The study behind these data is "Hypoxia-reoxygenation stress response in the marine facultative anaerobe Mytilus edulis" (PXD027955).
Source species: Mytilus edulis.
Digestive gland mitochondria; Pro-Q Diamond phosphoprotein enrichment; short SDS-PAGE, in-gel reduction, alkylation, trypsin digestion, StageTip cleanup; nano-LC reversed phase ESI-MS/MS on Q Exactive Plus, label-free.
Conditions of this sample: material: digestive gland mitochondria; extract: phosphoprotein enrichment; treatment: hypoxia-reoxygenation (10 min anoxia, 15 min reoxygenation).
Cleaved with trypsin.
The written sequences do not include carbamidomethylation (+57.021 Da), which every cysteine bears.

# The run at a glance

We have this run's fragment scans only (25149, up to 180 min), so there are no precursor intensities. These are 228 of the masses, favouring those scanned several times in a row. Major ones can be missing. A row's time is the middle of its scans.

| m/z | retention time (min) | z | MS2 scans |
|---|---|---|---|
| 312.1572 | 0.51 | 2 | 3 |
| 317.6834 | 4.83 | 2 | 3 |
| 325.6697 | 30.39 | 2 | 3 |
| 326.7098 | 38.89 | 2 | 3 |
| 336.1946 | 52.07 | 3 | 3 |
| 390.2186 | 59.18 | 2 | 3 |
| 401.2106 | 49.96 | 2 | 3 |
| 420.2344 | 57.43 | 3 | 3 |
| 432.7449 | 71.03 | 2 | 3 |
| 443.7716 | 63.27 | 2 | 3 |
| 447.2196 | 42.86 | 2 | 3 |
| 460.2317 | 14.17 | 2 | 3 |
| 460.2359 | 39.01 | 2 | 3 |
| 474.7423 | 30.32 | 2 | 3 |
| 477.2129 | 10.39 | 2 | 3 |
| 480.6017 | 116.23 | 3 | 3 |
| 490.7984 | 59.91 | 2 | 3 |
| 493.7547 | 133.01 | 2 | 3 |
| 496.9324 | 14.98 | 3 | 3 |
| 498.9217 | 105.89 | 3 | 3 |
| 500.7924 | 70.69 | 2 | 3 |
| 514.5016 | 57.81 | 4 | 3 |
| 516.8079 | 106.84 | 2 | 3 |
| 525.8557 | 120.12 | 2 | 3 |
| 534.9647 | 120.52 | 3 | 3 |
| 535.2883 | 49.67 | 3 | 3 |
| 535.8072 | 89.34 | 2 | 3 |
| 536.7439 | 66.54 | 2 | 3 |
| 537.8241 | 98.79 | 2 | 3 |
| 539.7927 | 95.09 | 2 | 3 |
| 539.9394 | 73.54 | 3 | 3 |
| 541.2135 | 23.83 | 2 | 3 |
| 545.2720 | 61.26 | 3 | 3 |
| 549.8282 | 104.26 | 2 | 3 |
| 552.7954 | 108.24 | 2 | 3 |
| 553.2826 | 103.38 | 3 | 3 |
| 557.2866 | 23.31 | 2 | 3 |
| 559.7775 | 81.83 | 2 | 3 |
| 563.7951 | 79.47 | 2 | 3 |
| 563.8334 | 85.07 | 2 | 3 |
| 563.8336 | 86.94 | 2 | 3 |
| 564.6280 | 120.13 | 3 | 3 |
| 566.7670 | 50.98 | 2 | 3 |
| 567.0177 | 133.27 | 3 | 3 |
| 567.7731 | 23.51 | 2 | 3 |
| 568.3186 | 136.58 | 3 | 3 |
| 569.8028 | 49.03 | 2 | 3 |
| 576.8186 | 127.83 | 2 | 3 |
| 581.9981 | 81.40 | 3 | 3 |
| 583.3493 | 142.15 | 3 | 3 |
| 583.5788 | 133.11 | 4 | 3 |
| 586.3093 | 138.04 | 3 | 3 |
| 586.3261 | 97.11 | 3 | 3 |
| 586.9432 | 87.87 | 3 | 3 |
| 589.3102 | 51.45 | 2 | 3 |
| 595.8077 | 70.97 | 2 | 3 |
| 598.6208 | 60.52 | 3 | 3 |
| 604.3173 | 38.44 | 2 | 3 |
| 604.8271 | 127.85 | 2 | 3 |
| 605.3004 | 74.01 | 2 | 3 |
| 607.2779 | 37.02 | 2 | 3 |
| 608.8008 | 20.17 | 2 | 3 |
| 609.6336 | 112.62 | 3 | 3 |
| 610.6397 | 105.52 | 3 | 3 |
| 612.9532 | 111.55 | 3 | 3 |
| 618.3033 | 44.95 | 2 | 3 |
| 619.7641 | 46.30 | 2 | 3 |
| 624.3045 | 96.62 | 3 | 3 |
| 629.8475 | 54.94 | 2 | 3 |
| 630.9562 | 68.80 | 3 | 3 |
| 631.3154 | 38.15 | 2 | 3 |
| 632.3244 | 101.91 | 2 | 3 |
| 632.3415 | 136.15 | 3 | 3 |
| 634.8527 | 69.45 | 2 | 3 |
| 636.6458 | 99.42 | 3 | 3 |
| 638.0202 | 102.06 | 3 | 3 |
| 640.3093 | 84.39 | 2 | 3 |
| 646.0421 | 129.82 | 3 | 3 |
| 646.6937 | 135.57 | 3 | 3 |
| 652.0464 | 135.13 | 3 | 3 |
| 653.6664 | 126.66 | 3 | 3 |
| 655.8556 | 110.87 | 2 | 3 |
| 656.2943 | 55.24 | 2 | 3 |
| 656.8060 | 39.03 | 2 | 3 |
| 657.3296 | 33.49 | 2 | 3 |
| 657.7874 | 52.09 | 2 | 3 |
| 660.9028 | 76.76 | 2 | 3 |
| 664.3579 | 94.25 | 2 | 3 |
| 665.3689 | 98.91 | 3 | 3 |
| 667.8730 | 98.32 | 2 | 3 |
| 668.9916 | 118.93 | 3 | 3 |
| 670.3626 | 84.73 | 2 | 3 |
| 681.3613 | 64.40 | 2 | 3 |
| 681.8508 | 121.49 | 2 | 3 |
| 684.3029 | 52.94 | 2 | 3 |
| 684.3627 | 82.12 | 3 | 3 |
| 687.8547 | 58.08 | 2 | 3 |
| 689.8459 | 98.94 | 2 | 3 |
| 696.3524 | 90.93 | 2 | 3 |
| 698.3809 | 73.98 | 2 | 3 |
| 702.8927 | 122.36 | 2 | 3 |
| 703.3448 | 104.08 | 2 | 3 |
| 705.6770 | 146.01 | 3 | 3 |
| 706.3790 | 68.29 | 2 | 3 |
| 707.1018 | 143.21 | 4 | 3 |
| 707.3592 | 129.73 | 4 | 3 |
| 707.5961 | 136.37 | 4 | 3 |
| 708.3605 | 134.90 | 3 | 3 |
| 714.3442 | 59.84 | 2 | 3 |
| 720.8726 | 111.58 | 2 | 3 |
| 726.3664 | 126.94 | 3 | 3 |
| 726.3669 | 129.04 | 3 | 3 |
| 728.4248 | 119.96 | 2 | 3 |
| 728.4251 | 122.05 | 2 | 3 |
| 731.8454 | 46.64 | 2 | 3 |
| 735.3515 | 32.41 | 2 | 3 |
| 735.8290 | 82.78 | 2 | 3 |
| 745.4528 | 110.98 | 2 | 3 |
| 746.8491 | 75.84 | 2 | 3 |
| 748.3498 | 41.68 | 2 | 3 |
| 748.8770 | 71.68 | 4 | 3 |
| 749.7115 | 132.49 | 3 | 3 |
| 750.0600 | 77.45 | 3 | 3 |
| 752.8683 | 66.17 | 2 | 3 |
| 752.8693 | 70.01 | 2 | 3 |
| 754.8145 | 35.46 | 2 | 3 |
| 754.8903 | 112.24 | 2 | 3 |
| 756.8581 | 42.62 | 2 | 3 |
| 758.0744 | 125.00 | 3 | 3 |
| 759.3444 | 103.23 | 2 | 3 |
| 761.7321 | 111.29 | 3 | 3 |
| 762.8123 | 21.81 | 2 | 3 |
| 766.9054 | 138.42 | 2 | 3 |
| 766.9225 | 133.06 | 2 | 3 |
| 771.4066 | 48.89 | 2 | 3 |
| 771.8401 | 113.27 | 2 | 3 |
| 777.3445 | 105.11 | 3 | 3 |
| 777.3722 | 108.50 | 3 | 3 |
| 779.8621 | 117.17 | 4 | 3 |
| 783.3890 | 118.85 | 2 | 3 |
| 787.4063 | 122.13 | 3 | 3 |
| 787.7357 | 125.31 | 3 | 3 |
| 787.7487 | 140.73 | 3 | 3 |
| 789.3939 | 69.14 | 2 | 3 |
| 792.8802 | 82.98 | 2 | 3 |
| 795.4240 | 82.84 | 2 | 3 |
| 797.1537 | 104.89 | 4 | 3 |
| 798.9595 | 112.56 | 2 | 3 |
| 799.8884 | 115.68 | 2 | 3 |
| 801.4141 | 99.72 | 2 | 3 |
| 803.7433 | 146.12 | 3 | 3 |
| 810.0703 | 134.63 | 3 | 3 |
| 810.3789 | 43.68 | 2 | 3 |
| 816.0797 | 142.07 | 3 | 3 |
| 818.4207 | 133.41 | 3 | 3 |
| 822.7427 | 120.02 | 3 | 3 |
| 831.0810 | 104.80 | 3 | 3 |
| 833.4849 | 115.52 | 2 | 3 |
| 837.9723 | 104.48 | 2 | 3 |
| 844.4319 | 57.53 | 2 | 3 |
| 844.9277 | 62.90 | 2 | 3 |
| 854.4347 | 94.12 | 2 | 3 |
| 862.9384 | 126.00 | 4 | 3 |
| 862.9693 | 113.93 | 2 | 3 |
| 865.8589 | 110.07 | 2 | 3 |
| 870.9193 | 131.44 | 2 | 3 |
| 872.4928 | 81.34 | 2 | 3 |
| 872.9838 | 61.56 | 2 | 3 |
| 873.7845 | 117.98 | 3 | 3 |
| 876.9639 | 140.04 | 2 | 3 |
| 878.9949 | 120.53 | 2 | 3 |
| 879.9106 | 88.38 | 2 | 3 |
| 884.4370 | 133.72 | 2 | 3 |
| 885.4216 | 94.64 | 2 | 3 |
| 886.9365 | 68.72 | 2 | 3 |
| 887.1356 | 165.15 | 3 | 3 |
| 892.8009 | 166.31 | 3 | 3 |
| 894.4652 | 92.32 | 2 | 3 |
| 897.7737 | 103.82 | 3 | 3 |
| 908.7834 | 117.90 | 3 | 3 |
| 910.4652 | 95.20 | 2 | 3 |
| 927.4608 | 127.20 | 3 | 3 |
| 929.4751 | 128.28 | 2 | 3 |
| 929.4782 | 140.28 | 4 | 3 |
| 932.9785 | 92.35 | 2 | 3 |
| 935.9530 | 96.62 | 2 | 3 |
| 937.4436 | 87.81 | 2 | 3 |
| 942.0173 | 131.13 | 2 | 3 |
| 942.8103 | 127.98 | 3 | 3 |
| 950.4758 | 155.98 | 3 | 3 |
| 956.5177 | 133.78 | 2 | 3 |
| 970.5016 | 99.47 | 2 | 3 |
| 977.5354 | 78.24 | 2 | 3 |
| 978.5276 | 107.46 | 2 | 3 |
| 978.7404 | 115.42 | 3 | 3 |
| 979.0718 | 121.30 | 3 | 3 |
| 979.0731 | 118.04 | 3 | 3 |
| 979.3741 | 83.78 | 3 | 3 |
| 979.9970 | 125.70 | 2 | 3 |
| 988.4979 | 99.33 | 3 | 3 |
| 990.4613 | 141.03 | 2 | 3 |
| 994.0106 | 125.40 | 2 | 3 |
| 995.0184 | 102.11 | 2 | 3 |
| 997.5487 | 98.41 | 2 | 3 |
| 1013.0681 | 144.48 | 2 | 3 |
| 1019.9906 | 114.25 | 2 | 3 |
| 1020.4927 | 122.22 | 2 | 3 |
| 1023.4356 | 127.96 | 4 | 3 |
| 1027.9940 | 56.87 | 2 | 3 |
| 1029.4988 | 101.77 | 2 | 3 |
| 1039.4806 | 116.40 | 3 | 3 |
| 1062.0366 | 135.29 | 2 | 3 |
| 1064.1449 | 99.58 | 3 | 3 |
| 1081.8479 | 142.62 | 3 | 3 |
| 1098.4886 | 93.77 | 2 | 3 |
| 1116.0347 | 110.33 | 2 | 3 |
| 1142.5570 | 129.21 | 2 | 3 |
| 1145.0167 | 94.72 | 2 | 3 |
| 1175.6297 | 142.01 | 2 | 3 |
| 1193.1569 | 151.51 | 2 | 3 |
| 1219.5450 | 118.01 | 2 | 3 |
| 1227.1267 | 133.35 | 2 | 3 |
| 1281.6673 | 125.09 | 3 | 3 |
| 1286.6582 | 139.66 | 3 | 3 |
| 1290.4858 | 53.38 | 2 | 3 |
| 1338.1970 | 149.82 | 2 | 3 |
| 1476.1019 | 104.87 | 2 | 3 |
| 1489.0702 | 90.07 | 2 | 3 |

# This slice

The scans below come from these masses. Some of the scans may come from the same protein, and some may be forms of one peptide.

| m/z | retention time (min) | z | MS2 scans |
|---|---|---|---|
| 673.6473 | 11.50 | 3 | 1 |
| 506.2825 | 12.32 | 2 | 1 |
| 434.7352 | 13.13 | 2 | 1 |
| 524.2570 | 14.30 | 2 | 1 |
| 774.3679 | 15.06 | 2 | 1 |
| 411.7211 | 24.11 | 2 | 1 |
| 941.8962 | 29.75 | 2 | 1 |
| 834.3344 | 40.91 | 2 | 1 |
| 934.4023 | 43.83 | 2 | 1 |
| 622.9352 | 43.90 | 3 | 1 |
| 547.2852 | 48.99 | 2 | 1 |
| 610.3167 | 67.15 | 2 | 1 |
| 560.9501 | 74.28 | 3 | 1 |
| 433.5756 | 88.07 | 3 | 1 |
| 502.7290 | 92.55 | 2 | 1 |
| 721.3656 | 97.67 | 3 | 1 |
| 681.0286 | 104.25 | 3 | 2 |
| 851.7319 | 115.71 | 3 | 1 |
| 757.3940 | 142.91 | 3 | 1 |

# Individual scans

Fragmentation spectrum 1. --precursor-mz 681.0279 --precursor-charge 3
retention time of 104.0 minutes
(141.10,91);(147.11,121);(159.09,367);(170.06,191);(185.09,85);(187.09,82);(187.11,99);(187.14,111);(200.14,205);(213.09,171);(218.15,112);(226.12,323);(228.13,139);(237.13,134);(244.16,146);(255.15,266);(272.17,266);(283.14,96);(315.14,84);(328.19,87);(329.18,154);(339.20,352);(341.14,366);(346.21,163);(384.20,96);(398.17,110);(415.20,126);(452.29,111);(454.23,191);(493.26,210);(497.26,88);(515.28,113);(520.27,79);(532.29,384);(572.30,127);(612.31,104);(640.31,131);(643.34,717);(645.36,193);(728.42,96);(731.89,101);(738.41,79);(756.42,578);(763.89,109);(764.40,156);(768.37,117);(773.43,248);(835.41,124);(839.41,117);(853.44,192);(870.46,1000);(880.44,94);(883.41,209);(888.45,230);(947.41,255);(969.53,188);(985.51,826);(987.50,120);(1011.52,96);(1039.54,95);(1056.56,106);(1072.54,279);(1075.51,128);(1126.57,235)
First choice: KGDTLGALNVSPDQLWQAK
Assignment confidence: confident, 99%
From: Sidoreflexin (MEDL_59934, A0A8S3UQR7)
Assigned peaks: {"y(1)": 147.11, "Imm-W": 159.09, "internal SP": 185.09, "internal VS": 187.11, "y(2)-18": 200.14, "internal PD": 213.09, "y(2)": 218.15, "internal LN": 228.13, "b(3)-18": 283.14, "internal WQ": 315.14, "y(3)-18": 328.19, "y(3)-17": 329.18, "internal PDQ": 341.14, "y(3)": 346.21, "internal PDQL": 454.23, "y(8)^2": 493.26, "b(5)": 515.28, "b(11)-17^2": 520.27, "y(4)": 532.29, "b(6)": 572.30, "internal PDQLW": 640.31, "b(7)": 643.34, "y(5)": 645.36, "b(8)-18": 738.41, "b(8)": 756.42, "y(14)^2": 763.89, "y(14)^2 isotope": 764.40, "internal PDQLWQ": 768.37, "y(6)": 773.43, "b(9)-17": 853.44, "b(9)": 870.46, "y(7)": 888.45, "b(10)": 969.53, "y(8)": 985.51, "b(11)-17": 1039.54, "b(11)": 1056.56, "y(9)": 1072.54}

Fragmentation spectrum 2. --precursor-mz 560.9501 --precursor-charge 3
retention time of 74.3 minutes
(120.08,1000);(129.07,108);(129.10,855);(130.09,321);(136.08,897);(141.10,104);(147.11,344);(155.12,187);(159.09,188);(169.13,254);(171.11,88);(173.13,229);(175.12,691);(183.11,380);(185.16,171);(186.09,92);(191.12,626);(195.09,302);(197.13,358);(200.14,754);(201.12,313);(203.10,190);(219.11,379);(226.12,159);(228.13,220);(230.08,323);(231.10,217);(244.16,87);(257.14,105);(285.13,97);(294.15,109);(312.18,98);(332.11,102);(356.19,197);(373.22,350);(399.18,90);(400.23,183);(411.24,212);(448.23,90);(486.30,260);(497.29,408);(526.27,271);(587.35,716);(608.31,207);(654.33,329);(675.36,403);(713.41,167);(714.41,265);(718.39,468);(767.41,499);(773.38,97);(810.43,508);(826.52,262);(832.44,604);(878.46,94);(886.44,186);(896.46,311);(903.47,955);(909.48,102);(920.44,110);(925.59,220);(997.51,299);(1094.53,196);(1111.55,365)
First choice: none found

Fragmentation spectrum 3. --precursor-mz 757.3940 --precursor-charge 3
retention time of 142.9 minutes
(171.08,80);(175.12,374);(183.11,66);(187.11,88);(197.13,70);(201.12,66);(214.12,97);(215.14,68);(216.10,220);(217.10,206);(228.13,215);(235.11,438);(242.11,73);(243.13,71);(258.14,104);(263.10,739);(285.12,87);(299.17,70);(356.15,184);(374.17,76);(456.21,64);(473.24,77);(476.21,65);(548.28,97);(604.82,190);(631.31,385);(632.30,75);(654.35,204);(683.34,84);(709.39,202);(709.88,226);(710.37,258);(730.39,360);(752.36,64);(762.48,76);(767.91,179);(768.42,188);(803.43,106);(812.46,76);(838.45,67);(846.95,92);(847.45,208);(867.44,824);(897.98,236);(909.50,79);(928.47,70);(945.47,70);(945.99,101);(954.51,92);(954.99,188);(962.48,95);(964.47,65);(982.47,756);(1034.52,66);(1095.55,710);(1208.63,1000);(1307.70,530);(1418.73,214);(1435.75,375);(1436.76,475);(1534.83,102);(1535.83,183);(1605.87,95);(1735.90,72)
First choice: unassigned

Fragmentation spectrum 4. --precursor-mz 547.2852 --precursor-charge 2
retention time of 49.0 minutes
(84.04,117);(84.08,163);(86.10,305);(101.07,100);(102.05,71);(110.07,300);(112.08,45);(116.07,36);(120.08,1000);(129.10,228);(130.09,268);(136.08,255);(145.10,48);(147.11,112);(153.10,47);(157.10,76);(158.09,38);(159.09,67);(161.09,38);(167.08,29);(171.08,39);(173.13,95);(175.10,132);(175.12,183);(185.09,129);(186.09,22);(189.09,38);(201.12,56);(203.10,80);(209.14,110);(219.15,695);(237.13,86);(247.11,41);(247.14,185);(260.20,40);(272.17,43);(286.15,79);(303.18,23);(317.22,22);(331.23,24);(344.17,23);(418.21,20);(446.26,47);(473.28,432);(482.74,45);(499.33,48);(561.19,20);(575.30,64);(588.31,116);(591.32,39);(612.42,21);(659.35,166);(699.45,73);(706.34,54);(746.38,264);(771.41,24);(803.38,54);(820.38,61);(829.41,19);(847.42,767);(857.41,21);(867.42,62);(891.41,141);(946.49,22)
First choice: FVTSADGIQR
Assignment confidence: confident, 99%
From: Dipeptidase (MEDL_5923, A0A8S3Q5G6)
Assigned peaks: {"Imm-Q-17": 84.04, "Imm-L/I": 86.10, "Imm-Q": 101.07, "Imm-F": 120.08, "y(1)-17": 158.09, "internal TS-28": 161.09, "internal TS-18": 171.08, "internal VT-28": 173.13, "y(1)": 175.12, "internal TS": 189.09, "internal VT": 201.12, "a(2)": 219.15, "b(2)": 247.14, "y(2)-17": 286.15, "y(2)": 303.18, "y(4)": 473.28, "y(5)": 588.31, "y(6)": 659.35, "y(7)": 746.38, "y(8)-18": 829.41, "y(8)": 847.42, "y(9)": 946.49}

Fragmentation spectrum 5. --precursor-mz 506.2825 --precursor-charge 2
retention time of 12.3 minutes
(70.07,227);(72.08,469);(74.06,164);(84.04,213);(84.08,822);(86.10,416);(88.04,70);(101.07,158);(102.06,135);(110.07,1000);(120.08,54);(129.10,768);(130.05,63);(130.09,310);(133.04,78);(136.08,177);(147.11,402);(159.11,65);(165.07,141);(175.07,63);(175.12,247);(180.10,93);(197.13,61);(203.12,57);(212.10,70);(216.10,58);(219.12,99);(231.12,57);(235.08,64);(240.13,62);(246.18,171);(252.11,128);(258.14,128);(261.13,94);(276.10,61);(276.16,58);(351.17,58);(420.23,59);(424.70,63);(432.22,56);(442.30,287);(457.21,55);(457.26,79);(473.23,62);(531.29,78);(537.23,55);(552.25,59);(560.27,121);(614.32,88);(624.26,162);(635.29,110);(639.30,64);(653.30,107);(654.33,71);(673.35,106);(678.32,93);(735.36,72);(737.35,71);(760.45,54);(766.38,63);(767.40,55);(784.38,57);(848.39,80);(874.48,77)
First choice: HNTAQTLVK
Assignment confidence: confident, 99%
From: HD (MEDL_36087, A0A8S3SVZ8)
Assigned peaks: {"Imm-V": 72.08, "Imm-T": 74.06, "Imm-Q-17": 84.04, "Imm-K-17": 84.08, "Imm-L/I": 86.10, "Imm-Q": 101.07, "Imm-H": 110.07, "y(1)-18": 129.10, "y(1)-17": 130.09, "y(1)": 147.11, "b(2)-17": 235.08, "y(2)": 246.18, "b(2)": 252.11, "y(4)-18": 442.30, "b(5)": 552.25, "b(6)-18": 635.29, "b(6)": 653.30, "y(7)": 760.45, "b(7)": 766.38, "y(8)": 874.48}

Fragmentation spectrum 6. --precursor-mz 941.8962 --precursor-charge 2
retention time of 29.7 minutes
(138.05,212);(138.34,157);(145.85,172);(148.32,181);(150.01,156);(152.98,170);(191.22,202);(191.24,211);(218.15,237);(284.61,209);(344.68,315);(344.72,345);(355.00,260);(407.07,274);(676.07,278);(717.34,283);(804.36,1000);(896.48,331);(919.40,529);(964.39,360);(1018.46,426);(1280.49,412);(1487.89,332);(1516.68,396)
First choice: SKEM(ox)EDEVDSPATDDAK
Assignment confidence: probable, 90%
From: NPTN (MEDL_52578, A0A8S3UDJ7)
Assigned peaks: {"y(2)": 218.15, "y(7)": 717.34, "y(8)": 804.36, "y(9)": 919.40, "b(8)": 964.39, "y(10)": 1018.46}

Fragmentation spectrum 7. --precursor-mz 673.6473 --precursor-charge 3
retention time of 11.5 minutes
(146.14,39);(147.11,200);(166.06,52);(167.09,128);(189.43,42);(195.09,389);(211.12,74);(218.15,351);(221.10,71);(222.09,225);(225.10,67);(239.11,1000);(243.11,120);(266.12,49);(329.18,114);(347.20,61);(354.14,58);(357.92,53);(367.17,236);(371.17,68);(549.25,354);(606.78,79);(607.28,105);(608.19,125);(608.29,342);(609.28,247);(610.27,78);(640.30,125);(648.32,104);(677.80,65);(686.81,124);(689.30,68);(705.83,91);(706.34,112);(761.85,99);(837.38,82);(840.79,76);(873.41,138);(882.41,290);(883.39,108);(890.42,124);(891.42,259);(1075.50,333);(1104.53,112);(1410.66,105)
First choice: THQNQPTHGQNQVSDEAK
Assignment confidence: confident, 99%
From: Max-like protein X (MEDL_66782, A0A8S3VGE6)
Assigned peaks: {"y(1)": 147.11, "internal HG-28": 167.09, "internal HG": 195.09, "a(2)": 211.12, "y(2)": 218.15, "b(2)-18": 221.10, "b(2)": 239.11, "internal QN": 243.11, "y(5)-18^2": 266.12, "y(3)-18": 329.18, "y(3)": 347.20, "b(3)": 367.17, "internal QNQ": 371.17, "y(5)": 549.25, "y(11)^2": 606.78, "y(11)^2 isotope": 607.28, "b(5)": 609.28, "y(6)": 648.32, "b(12)-17^2": 677.80, "b(6)-17": 689.30, "y(13)^2": 705.83, "b(6)": 706.34, "y(8)-17": 873.41, "y(16)-17^2": 882.41, "y(8)": 890.42, "y(10)": 1075.50, "y(13)": 1410.66}

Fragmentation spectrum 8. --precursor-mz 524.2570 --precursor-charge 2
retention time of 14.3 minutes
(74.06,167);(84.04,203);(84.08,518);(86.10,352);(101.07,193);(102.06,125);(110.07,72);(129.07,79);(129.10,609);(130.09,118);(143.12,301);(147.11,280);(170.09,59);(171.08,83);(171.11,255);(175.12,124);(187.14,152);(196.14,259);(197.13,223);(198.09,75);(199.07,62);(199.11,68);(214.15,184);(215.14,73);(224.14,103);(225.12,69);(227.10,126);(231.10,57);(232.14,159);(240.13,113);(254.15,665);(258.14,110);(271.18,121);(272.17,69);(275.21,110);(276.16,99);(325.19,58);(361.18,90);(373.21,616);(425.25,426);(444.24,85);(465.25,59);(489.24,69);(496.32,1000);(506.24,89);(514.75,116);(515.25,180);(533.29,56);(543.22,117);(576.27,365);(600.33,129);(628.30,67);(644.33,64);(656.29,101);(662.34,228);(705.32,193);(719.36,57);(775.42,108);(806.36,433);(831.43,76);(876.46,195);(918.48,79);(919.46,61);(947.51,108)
First choice: QLTESQEGR
Assignment confidence: confident, 99%
From: NPTN (MEDL_52578, A0A8S3UDJ7)
Assigned peaks: {"Imm-T": 74.06, "Imm-E-18": 84.04, "Imm-L/I": 86.10, "a(1)": 101.07, "Imm-E": 102.06, "y(1)": 175.12, "a(2)": 214.15, "b(2)-18": 224.14, "b(2)-17": 225.12, "y(2)": 232.14, "b(3)-18": 325.19, "y(3)": 361.18, "y(4)": 489.24, "p-18^2": 515.25, "y(5)": 576.27, "y(6)": 705.32, "y(7)": 806.36, "y(8)": 919.46}

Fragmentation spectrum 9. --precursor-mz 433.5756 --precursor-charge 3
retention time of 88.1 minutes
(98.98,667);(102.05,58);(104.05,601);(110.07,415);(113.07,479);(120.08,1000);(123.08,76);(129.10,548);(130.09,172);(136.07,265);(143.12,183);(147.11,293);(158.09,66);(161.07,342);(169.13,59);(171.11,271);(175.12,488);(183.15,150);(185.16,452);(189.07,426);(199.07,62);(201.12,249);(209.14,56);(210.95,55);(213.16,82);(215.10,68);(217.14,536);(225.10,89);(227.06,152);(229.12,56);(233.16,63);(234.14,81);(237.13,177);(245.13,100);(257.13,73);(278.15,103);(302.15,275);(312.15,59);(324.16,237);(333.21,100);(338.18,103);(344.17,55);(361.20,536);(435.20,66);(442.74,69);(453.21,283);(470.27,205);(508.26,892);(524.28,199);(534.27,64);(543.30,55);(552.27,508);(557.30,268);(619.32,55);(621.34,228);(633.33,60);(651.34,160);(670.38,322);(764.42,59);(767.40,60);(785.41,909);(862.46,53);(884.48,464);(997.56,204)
First choice: IGMLVDLSHVSK
Assignment confidence: confident, 99%
From: Dipeptidase (MEDL_5923, A0A8S3Q5G6)
Assigned peaks: {"Imm-M": 104.05, "Imm-H": 110.07, "y(1)-18": 129.10, "y(1)-17": 130.09, "a(2)": 143.12, "y(1)": 147.11, "b(2)": 171.11, "y(2)": 234.14, "b(3)": 302.15, "internal SHV": 324.16, "y(3)": 333.21, "internal LSH": 338.18, "y(8)^2": 442.74, "internal DLSH": 453.21, "y(4)": 470.27, "b(10)-18^2": 524.28, "y(5)": 557.30, "y(6)": 670.38, "y(7)-18": 767.40, "y(7)": 785.41, "y(8)": 884.48, "y(9)": 997.56}

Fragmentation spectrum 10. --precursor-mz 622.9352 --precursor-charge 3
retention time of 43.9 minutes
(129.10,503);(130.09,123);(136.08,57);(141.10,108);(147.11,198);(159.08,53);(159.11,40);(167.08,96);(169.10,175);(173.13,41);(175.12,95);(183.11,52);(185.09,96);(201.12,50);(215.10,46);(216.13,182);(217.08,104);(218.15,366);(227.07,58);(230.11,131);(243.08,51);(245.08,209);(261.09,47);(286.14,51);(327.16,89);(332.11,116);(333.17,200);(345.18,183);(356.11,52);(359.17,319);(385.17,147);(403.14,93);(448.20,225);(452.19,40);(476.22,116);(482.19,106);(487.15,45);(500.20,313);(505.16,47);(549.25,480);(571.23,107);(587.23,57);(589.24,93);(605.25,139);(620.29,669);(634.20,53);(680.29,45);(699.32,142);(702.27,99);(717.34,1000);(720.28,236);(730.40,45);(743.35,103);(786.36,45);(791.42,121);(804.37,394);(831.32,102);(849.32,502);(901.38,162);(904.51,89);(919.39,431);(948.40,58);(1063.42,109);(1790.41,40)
Relative to scan 6, this peptide measures about 15.99 Da lighter. Recurring here: that scan's y(2), y(7), y(8) and y(9). Shifted by that mass: that scan's b(8) to 948.40.
First choice: SKEMEDEVDSPATDDAK
Assignment confidence: confident, 99%
From: NPTN (MEDL_52578, A0A8S3UDJ7)
Assigned peaks: {"y(1)-18": 129.10, "y(1)-17": 130.09, "internal PA-28": 141.10, "y(1)": 147.11, "internal SP-18": 167.08, "internal PA": 169.10, "internal SP": 185.09, "y(2)-17": 201.12, "internal VD": 215.10, "b(2)": 216.13, "internal TD": 217.08, "y(2)": 218.15, "internal ED-18": 227.07, "internal EM-18": 243.08, "internal ED": 245.08, "internal EM": 261.09, "b(3)-18": 327.16, "internal TDD": 332.11, "y(3)": 333.17, "b(3)": 345.18, "y(7)^2": 359.17, "internal PATD": 385.17, "internal ATDD": 403.14, "y(4)": 448.20, "b(4)": 476.22, "internal PATDD": 500.20, "internal EMED": 505.16, "y(5)": 549.25, "internal PATDDA": 571.23, "b(5)": 605.25, "y(6)": 620.29, "y(7)-18": 699.32, "b(6)-18": 702.27, "y(7)": 717.34, "b(6)": 720.28, "y(8)-18": 786.36, "y(8)": 804.37, "b(7)-18": 831.32, "b(7)": 849.32, "y(9)-18": 901.38, "y(9)": 919.39, "b(8)": 948.40, "b(9)": 1063.42}

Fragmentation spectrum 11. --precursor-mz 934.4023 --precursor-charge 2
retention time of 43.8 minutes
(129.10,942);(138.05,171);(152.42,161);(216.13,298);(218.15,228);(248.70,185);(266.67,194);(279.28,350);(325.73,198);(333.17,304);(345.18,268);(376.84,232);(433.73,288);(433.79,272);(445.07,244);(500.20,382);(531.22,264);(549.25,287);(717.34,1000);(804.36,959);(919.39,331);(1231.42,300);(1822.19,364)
First choice: SKEMEDEVDSPATDDAK picked at isotope +1
Assignment confidence: confident, 99%
From: NPTN (MEDL_52578, A0A8S3UDJ7)
Assigned peaks: {"y(1)-18": 129.10, "b(2)": 216.13, "y(2)": 218.15, "y(3)": 333.17, "b(3)": 345.18, "internal PATDD": 500.20, "y(5)": 549.25, "y(7)": 717.34, "y(8)": 804.36, "y(9)": 919.39}

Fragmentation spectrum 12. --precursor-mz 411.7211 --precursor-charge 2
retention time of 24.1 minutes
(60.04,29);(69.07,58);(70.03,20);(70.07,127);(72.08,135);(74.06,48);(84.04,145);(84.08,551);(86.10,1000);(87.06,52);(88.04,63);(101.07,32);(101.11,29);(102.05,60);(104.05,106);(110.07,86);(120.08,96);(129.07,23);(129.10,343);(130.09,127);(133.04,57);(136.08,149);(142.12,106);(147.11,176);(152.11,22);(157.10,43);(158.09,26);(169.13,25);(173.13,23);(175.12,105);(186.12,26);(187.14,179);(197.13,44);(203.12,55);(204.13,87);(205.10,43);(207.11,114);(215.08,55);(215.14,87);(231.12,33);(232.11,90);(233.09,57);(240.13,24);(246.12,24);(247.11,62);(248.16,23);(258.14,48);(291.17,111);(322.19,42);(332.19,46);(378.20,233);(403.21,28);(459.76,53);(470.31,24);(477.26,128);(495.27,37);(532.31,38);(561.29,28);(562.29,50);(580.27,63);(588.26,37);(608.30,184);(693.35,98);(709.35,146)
First choice: ITMVSSGK
Assignment confidence: confident, 99%
From: FLOT (MEDL_56872, A0A8S3UFP1)
Assigned peaks: {"Imm-S": 60.04, "Imm-V": 72.08, "Imm-T": 74.06, "Imm-K-17": 84.08, "Imm-L/I": 86.10, "Imm-K": 101.11, "Imm-M": 104.05, "y(1)-18": 129.10, "y(1)-17": 130.09, "y(1)": 147.11, "y(2)-18": 186.12, "a(2)": 187.14, "b(2)-18": 197.13, "internal MV-28": 203.12, "y(2)": 204.13, "internal TM-28": 205.10, "internal TM-18": 215.08, "b(2)": 215.14, "internal MV": 231.12, "internal TM": 233.09, "y(3)": 291.17, "y(4)": 378.20, "p-17^2": 403.21, "y(5)": 477.26, "y(6)": 608.30, "y(7)": 709.35}

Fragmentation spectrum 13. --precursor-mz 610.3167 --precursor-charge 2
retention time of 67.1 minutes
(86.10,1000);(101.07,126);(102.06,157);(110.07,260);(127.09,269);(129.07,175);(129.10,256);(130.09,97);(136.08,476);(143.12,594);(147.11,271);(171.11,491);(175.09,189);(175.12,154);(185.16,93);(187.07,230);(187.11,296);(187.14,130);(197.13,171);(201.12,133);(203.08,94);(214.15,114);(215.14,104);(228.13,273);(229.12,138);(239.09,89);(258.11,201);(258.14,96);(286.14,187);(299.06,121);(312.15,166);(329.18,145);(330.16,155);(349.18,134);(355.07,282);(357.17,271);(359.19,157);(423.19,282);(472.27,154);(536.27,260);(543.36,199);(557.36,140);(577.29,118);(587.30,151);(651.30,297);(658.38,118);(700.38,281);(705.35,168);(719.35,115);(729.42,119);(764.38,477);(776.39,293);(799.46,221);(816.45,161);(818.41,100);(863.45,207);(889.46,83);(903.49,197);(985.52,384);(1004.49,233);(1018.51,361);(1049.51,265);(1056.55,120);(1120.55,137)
First choice: VAGEVLDIM(ox)EK
Assignment confidence: confident, 99%
From: FLOT (MEDL_56872, A0A8S3UFP1)
Assigned peaks: {"Imm-L/I": 86.10, "Imm-E": 102.06, "y(1)-18": 129.10, "y(1)-17": 130.09, "a(2)": 143.12, "y(1)": 147.11, "b(2)": 171.11, "b(3)": 228.13, "internal AGE": 258.11, "y(2)-18": 258.14, "internal GEV": 286.14, "a(4)": 329.18, "b(4)": 357.17, "y(3)-64": 359.19, "y(3)": 423.19, "y(4)-64": 472.27, "y(4)": 536.27, "y(5)-64": 587.30, "y(5)": 651.30, "y(6)-64": 700.38, "y(6)": 764.38, "y(7)-64": 799.46, "y(7)": 863.45, "y(9)-64": 985.52, "y(9)": 1049.51, "y(10)-64": 1056.55, "y(10)": 1120.55}

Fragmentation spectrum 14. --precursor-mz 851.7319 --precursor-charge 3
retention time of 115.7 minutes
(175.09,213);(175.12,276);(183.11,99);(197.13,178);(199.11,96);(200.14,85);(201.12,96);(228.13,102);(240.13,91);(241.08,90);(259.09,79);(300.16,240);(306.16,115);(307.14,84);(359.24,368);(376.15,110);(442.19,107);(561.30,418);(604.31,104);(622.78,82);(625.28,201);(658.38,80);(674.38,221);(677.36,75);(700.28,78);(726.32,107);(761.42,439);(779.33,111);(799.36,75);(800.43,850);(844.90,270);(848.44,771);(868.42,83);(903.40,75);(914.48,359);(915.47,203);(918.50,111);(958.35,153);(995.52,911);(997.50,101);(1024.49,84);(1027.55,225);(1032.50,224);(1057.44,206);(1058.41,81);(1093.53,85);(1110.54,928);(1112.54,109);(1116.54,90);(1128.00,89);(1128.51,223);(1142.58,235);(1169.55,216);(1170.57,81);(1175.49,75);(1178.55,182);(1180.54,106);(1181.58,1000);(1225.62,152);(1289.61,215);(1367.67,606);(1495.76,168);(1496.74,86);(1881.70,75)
First choice: VPTNEEEEEKWADFSSISDLAR picked at isotope +1
Assignment confidence: confident, 98%
From: Serine/threonine-protein phosphatase 6 regulatory subunit 1,Serine/threonine-protein phosphatase 6 regulatory subunit 3 (MEDL_39298, A0A8S3T6W0)
Assigned peaks: {"y(1)": 175.12, "internal SI-18": 183.11, "b(2)": 197.13, "internal PT": 199.11, "internal SI": 201.12, "internal EE-18": 241.08, "internal EE": 259.09, "internal DLA": 300.16, "y(3)": 359.24, "internal PTNE": 442.19, "y(5)": 561.30, "y(6)": 674.38, "internal PTNEEE": 700.28, "y(7)": 761.42, "b(13)^2": 779.33, "b(7)": 799.36, "y(8)": 848.44, "y(15)-18^2": 868.42, "y(9)": 995.52, "b(9)": 1057.44, "y(10)-17": 1093.53, "y(10)": 1110.54, "y(19)^2": 1128.00, "y(20)^2": 1178.55, "b(21)-18^2": 1180.54, "y(11)": 1181.58, "y(12)": 1367.67, "y(13)": 1495.76}

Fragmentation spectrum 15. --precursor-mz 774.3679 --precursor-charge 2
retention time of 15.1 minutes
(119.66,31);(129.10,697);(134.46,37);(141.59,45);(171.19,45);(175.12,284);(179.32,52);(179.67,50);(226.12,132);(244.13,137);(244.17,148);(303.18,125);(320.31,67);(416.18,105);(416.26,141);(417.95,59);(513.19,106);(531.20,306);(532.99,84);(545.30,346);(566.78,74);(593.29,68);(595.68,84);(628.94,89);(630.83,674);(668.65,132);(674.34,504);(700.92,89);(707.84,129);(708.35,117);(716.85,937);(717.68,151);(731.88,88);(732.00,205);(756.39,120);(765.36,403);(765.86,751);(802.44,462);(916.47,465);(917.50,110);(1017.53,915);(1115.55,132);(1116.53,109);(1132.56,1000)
First choice: DGDKDTNKEELQR
Assignment confidence: confident, 99%
From: RP-L24 (MEDL_34809, A0A8S3SKS2)
Assigned peaks: {"y(1)": 175.12, "internal DK": 244.13, "y(2)": 303.18, "b(4)": 416.18, "y(3)": 416.26, "b(5)-18": 513.19, "b(5)": 531.20, "y(4)": 545.30, "y(9)^2": 566.78, "y(10)^2": 630.83, "y(5)": 674.34, "y(12)-18^2": 707.84, "y(12)^2": 716.85, "p-18^2": 765.36, "p-17^2": 765.86, "y(6)": 802.44, "y(7)": 916.47, "y(8)": 1017.53, "y(9)": 1132.56}

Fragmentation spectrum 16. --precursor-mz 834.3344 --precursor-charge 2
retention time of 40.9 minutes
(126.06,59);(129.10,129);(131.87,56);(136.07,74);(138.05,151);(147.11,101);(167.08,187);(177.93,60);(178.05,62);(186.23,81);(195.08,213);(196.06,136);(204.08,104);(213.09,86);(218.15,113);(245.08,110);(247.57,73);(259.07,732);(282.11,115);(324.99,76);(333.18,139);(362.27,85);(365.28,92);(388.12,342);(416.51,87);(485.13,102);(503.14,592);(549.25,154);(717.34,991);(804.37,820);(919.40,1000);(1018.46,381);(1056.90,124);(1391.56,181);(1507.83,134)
Against scan 6, this peptide measures about 215.12 Da lighter. The peaks in common include scan 6's y(2), y(7), y(8), y(9) and y(10).
First choice: EM(ox)EDEVDSPATDDAK
Assignment confidence: confident, 99%
From: NPTN (MEDL_52578, A0A8S3UDJ7)
Assigned peaks: {"y(1)-18": 129.10, "y(1)": 147.11, "b(2)-64": 213.09, "y(2)": 218.15, "internal ED": 245.08, "b(2)-18": 259.07, "y(3)": 333.18, "b(3)-18": 388.12, "b(4)-18": 503.14, "y(5)": 549.25, "y(7)": 717.34, "y(8)": 804.37, "y(9)": 919.40, "y(10)": 1018.46, "y(13)": 1391.56}

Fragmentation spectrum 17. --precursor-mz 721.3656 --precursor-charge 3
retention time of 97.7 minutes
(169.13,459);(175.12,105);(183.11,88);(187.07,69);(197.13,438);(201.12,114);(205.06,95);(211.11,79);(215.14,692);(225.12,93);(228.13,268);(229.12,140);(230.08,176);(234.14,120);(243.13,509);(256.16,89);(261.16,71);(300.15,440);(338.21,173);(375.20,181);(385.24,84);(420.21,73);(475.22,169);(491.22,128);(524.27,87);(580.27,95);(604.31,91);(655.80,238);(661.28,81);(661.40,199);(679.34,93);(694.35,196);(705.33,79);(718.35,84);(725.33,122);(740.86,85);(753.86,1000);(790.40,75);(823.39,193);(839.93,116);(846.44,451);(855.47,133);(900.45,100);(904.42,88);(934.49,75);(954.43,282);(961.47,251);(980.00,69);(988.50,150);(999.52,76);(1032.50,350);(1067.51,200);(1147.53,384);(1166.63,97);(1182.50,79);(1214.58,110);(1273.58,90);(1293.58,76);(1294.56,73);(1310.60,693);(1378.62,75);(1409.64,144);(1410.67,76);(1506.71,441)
First choice: ELLEGIPVYDADGNRVGESK picked at isotope +1
Assignment confidence: confident, 99%
From: Sidoreflexin (MEDL_59934, A0A8S3UQR7)
Assigned peaks: {"internal PV-28": 169.13, "internal EG": 187.07, "internal PV": 197.13, "a(2)": 215.14, "b(2)-18": 225.12, "y(2)": 234.14, "b(2)": 243.13, "internal LEG": 300.15, "b(3)-18": 338.21, "y(4)": 420.21, "internal PVYD": 475.22, "b(5)-18": 524.27, "y(12)^2": 655.80, "internal PVYDAD": 661.28, "y(13)^2": 705.33, "y(14)^2": 753.86, "y(8)": 846.44, "y(9)": 961.47, "y(10)": 1032.50, "y(11)": 1147.53, "y(12)-17": 1293.58, "y(12)": 1310.60, "y(14)": 1506.71}

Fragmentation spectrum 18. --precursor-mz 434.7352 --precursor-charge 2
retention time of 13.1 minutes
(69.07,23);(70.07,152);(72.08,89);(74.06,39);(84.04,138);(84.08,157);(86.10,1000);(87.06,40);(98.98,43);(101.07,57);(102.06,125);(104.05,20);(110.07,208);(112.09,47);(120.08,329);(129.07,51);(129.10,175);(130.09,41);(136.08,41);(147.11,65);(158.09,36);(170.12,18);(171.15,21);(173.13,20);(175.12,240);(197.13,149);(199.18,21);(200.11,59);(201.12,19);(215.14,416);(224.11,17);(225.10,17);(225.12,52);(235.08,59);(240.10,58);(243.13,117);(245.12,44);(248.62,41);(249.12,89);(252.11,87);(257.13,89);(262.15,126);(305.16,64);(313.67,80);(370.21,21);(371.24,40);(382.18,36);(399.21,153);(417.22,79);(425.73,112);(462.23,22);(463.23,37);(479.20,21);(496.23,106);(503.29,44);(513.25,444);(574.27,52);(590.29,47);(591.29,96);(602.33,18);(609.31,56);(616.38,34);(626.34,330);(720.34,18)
First choice: EILNHSR
Assignment confidence: possible, 55%
Competing matches: EILHNSR - unlikely, 20%
These differ by one swap of neighbours.
Assigned peaks (best match): {"Imm-E-18": 84.04, "Imm-L/I": 86.10, "Imm-N": 87.06, "a(1)": 102.06, "Imm-H": 110.07, "Imm-R-17": 112.09, "y(1)-17": 158.09, "y(1)": 175.12, "a(2)": 215.14, "internal NH-28": 224.11, "internal HS": 225.10, "b(2)-18": 225.12, "b(2)": 243.13, "y(2)-17": 245.12, "y(4)-17^2": 248.62, "internal NH": 252.11, "y(4)^2": 257.13, "y(2)": 262.15, "y(5)-17^2": 305.16, "y(5)^2": 313.67, "y(6)^2": 370.21, "y(3)-17": 382.18, "y(3)": 399.21, "p-18^2": 425.73, "y(4)-17": 496.23, "y(4)": 513.25, "b(5)-17": 590.29, "y(5)-17": 609.31, "y(5)": 626.34}

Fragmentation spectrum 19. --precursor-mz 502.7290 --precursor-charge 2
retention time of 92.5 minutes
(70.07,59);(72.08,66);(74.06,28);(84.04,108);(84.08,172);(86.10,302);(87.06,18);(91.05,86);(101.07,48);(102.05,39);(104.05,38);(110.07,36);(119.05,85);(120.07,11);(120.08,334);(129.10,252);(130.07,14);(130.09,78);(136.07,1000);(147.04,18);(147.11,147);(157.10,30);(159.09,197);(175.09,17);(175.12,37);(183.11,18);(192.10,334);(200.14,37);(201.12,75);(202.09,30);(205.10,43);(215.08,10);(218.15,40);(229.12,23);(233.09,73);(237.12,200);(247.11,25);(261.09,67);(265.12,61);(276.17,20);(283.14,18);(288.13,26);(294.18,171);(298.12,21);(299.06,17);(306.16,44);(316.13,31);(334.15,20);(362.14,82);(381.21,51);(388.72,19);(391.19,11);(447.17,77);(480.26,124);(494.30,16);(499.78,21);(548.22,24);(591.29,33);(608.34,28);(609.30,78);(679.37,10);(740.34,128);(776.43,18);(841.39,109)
First choice: YTMEWFK
Assignment confidence: confident, 99%
From: NPTN (MEDL_52578, A0A8S3UDJ7)
Assigned peaks: {"Imm-T": 74.06, "Imm-E-18": 84.04, "Imm-K-17": 84.08, "Imm-E": 102.05, "Imm-M": 104.05, "Imm-F": 120.08, "y(1)-18": 129.10, "y(1)-17": 130.09, "Imm-Y": 136.07, "y(1)": 147.11, "Imm-W": 159.09, "internal TM-28": 205.10, "internal TM-18": 215.08, "internal TM": 233.09, "a(2)": 237.12, "b(2)-18": 247.11, "internal ME": 261.09, "b(2)": 265.12, "y(2)-18": 276.17, "internal EW-28": 288.13, "y(2)": 294.18, "internal EW-18": 298.12, "internal WF-28": 306.16, "internal EW": 316.13, "internal WF": 334.15, "internal TME": 362.14, "internal MEW": 447.17, "y(3)": 480.26, "internal TMEW": 548.22, "y(4)-18": 591.29, "y(4)": 609.30, "y(5)": 740.34, "y(6)": 841.39}

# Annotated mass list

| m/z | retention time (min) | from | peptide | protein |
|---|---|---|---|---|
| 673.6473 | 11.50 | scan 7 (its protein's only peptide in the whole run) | THQNQPTHGQNQVSDEAK | Max-like protein X (A0A8S3VGE6) (rests on one peptide) |
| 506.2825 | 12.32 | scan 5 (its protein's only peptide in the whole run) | HNTAQTLVK | HD (A0A8S3SVZ8) (rests on one peptide) |
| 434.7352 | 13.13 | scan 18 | EILNHSR (uncertain) | - |
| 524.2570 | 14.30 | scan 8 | QLTESQEGR | NPTN (A0A8S3UDJ7) |
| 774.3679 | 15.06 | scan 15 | DGDKDTNKEELQR | RP-L24 (A0A8S3SKS2) |
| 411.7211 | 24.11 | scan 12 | ITMVSSGK | FLOT (A0A8S3UFP1) |
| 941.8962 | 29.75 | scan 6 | SKEM(ox)EDEVDSPATDDAK | NPTN (A0A8S3UDJ7) |
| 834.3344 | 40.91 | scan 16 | EM(ox)EDEVDSPATDDAK | NPTN (A0A8S3UDJ7) |
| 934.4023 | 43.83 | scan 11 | SKEMEDEVDSPATDDAK picked at isotope +1 | NPTN (A0A8S3UDJ7) |
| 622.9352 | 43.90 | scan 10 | SKEMEDEVDSPATDDAK | NPTN (A0A8S3UDJ7) |
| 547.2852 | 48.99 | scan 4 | FVTSADGIQR | Dipeptidase (A0A8S3Q5G6) |
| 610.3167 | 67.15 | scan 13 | VAGEVLDIM(ox)EK | FLOT (A0A8S3UFP1) |
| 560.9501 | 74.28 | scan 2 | no label | - |
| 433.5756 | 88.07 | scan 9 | IGMLVDLSHVSK | Dipeptidase (A0A8S3Q5G6) |
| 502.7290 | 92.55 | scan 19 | YTMEWFK | NPTN (A0A8S3UDJ7) |
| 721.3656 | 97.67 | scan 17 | ELLEGIPVYDADGNRVGESK picked at isotope +1 | Sidoreflexin (A0A8S3UQR7) |
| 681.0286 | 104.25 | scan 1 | KGDTLGALNVSPDQLWQAK | Sidoreflexin (A0A8S3UQR7) |
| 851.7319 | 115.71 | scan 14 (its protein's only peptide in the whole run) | VPTNEEEEEKWADFSSISDLAR picked at isotope +1 | Serine/threonine-protein phosphatase 6 regulatory subunit 1,Serine/threonine-protein phosphatase 6 regulatory subunit 3 (A0A8S3T6W0) (rests on one peptide) |
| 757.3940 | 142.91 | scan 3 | no label | - |

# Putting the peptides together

- Scans 1 and 17: 2 peptides of Sidoreflexin (MEDL_59934, A0A8S3UQR7). These scans cover residues 41-59 and 187-206 of its 306 residues.
- Scans 4 and 9: 2 peptides of Dipeptidase (MEDL_5923, A0A8S3Q5G6). These scans cover residues 187-196 and 275-286 of its 379 residues.
- Scans 6, 8, 10, 11, 16 and 19: 4 peptides of NPTN (MEDL_52578, A0A8S3UDJ7). These scans cover residues 160-166, 170-178 and 348-364 of its 379 residues.
- Scans 12 and 13: 2 peptides of FLOT (MEDL_56872, A0A8S3UFP1). These scans cover residues 405-412 and 420-430 of its 453 residues.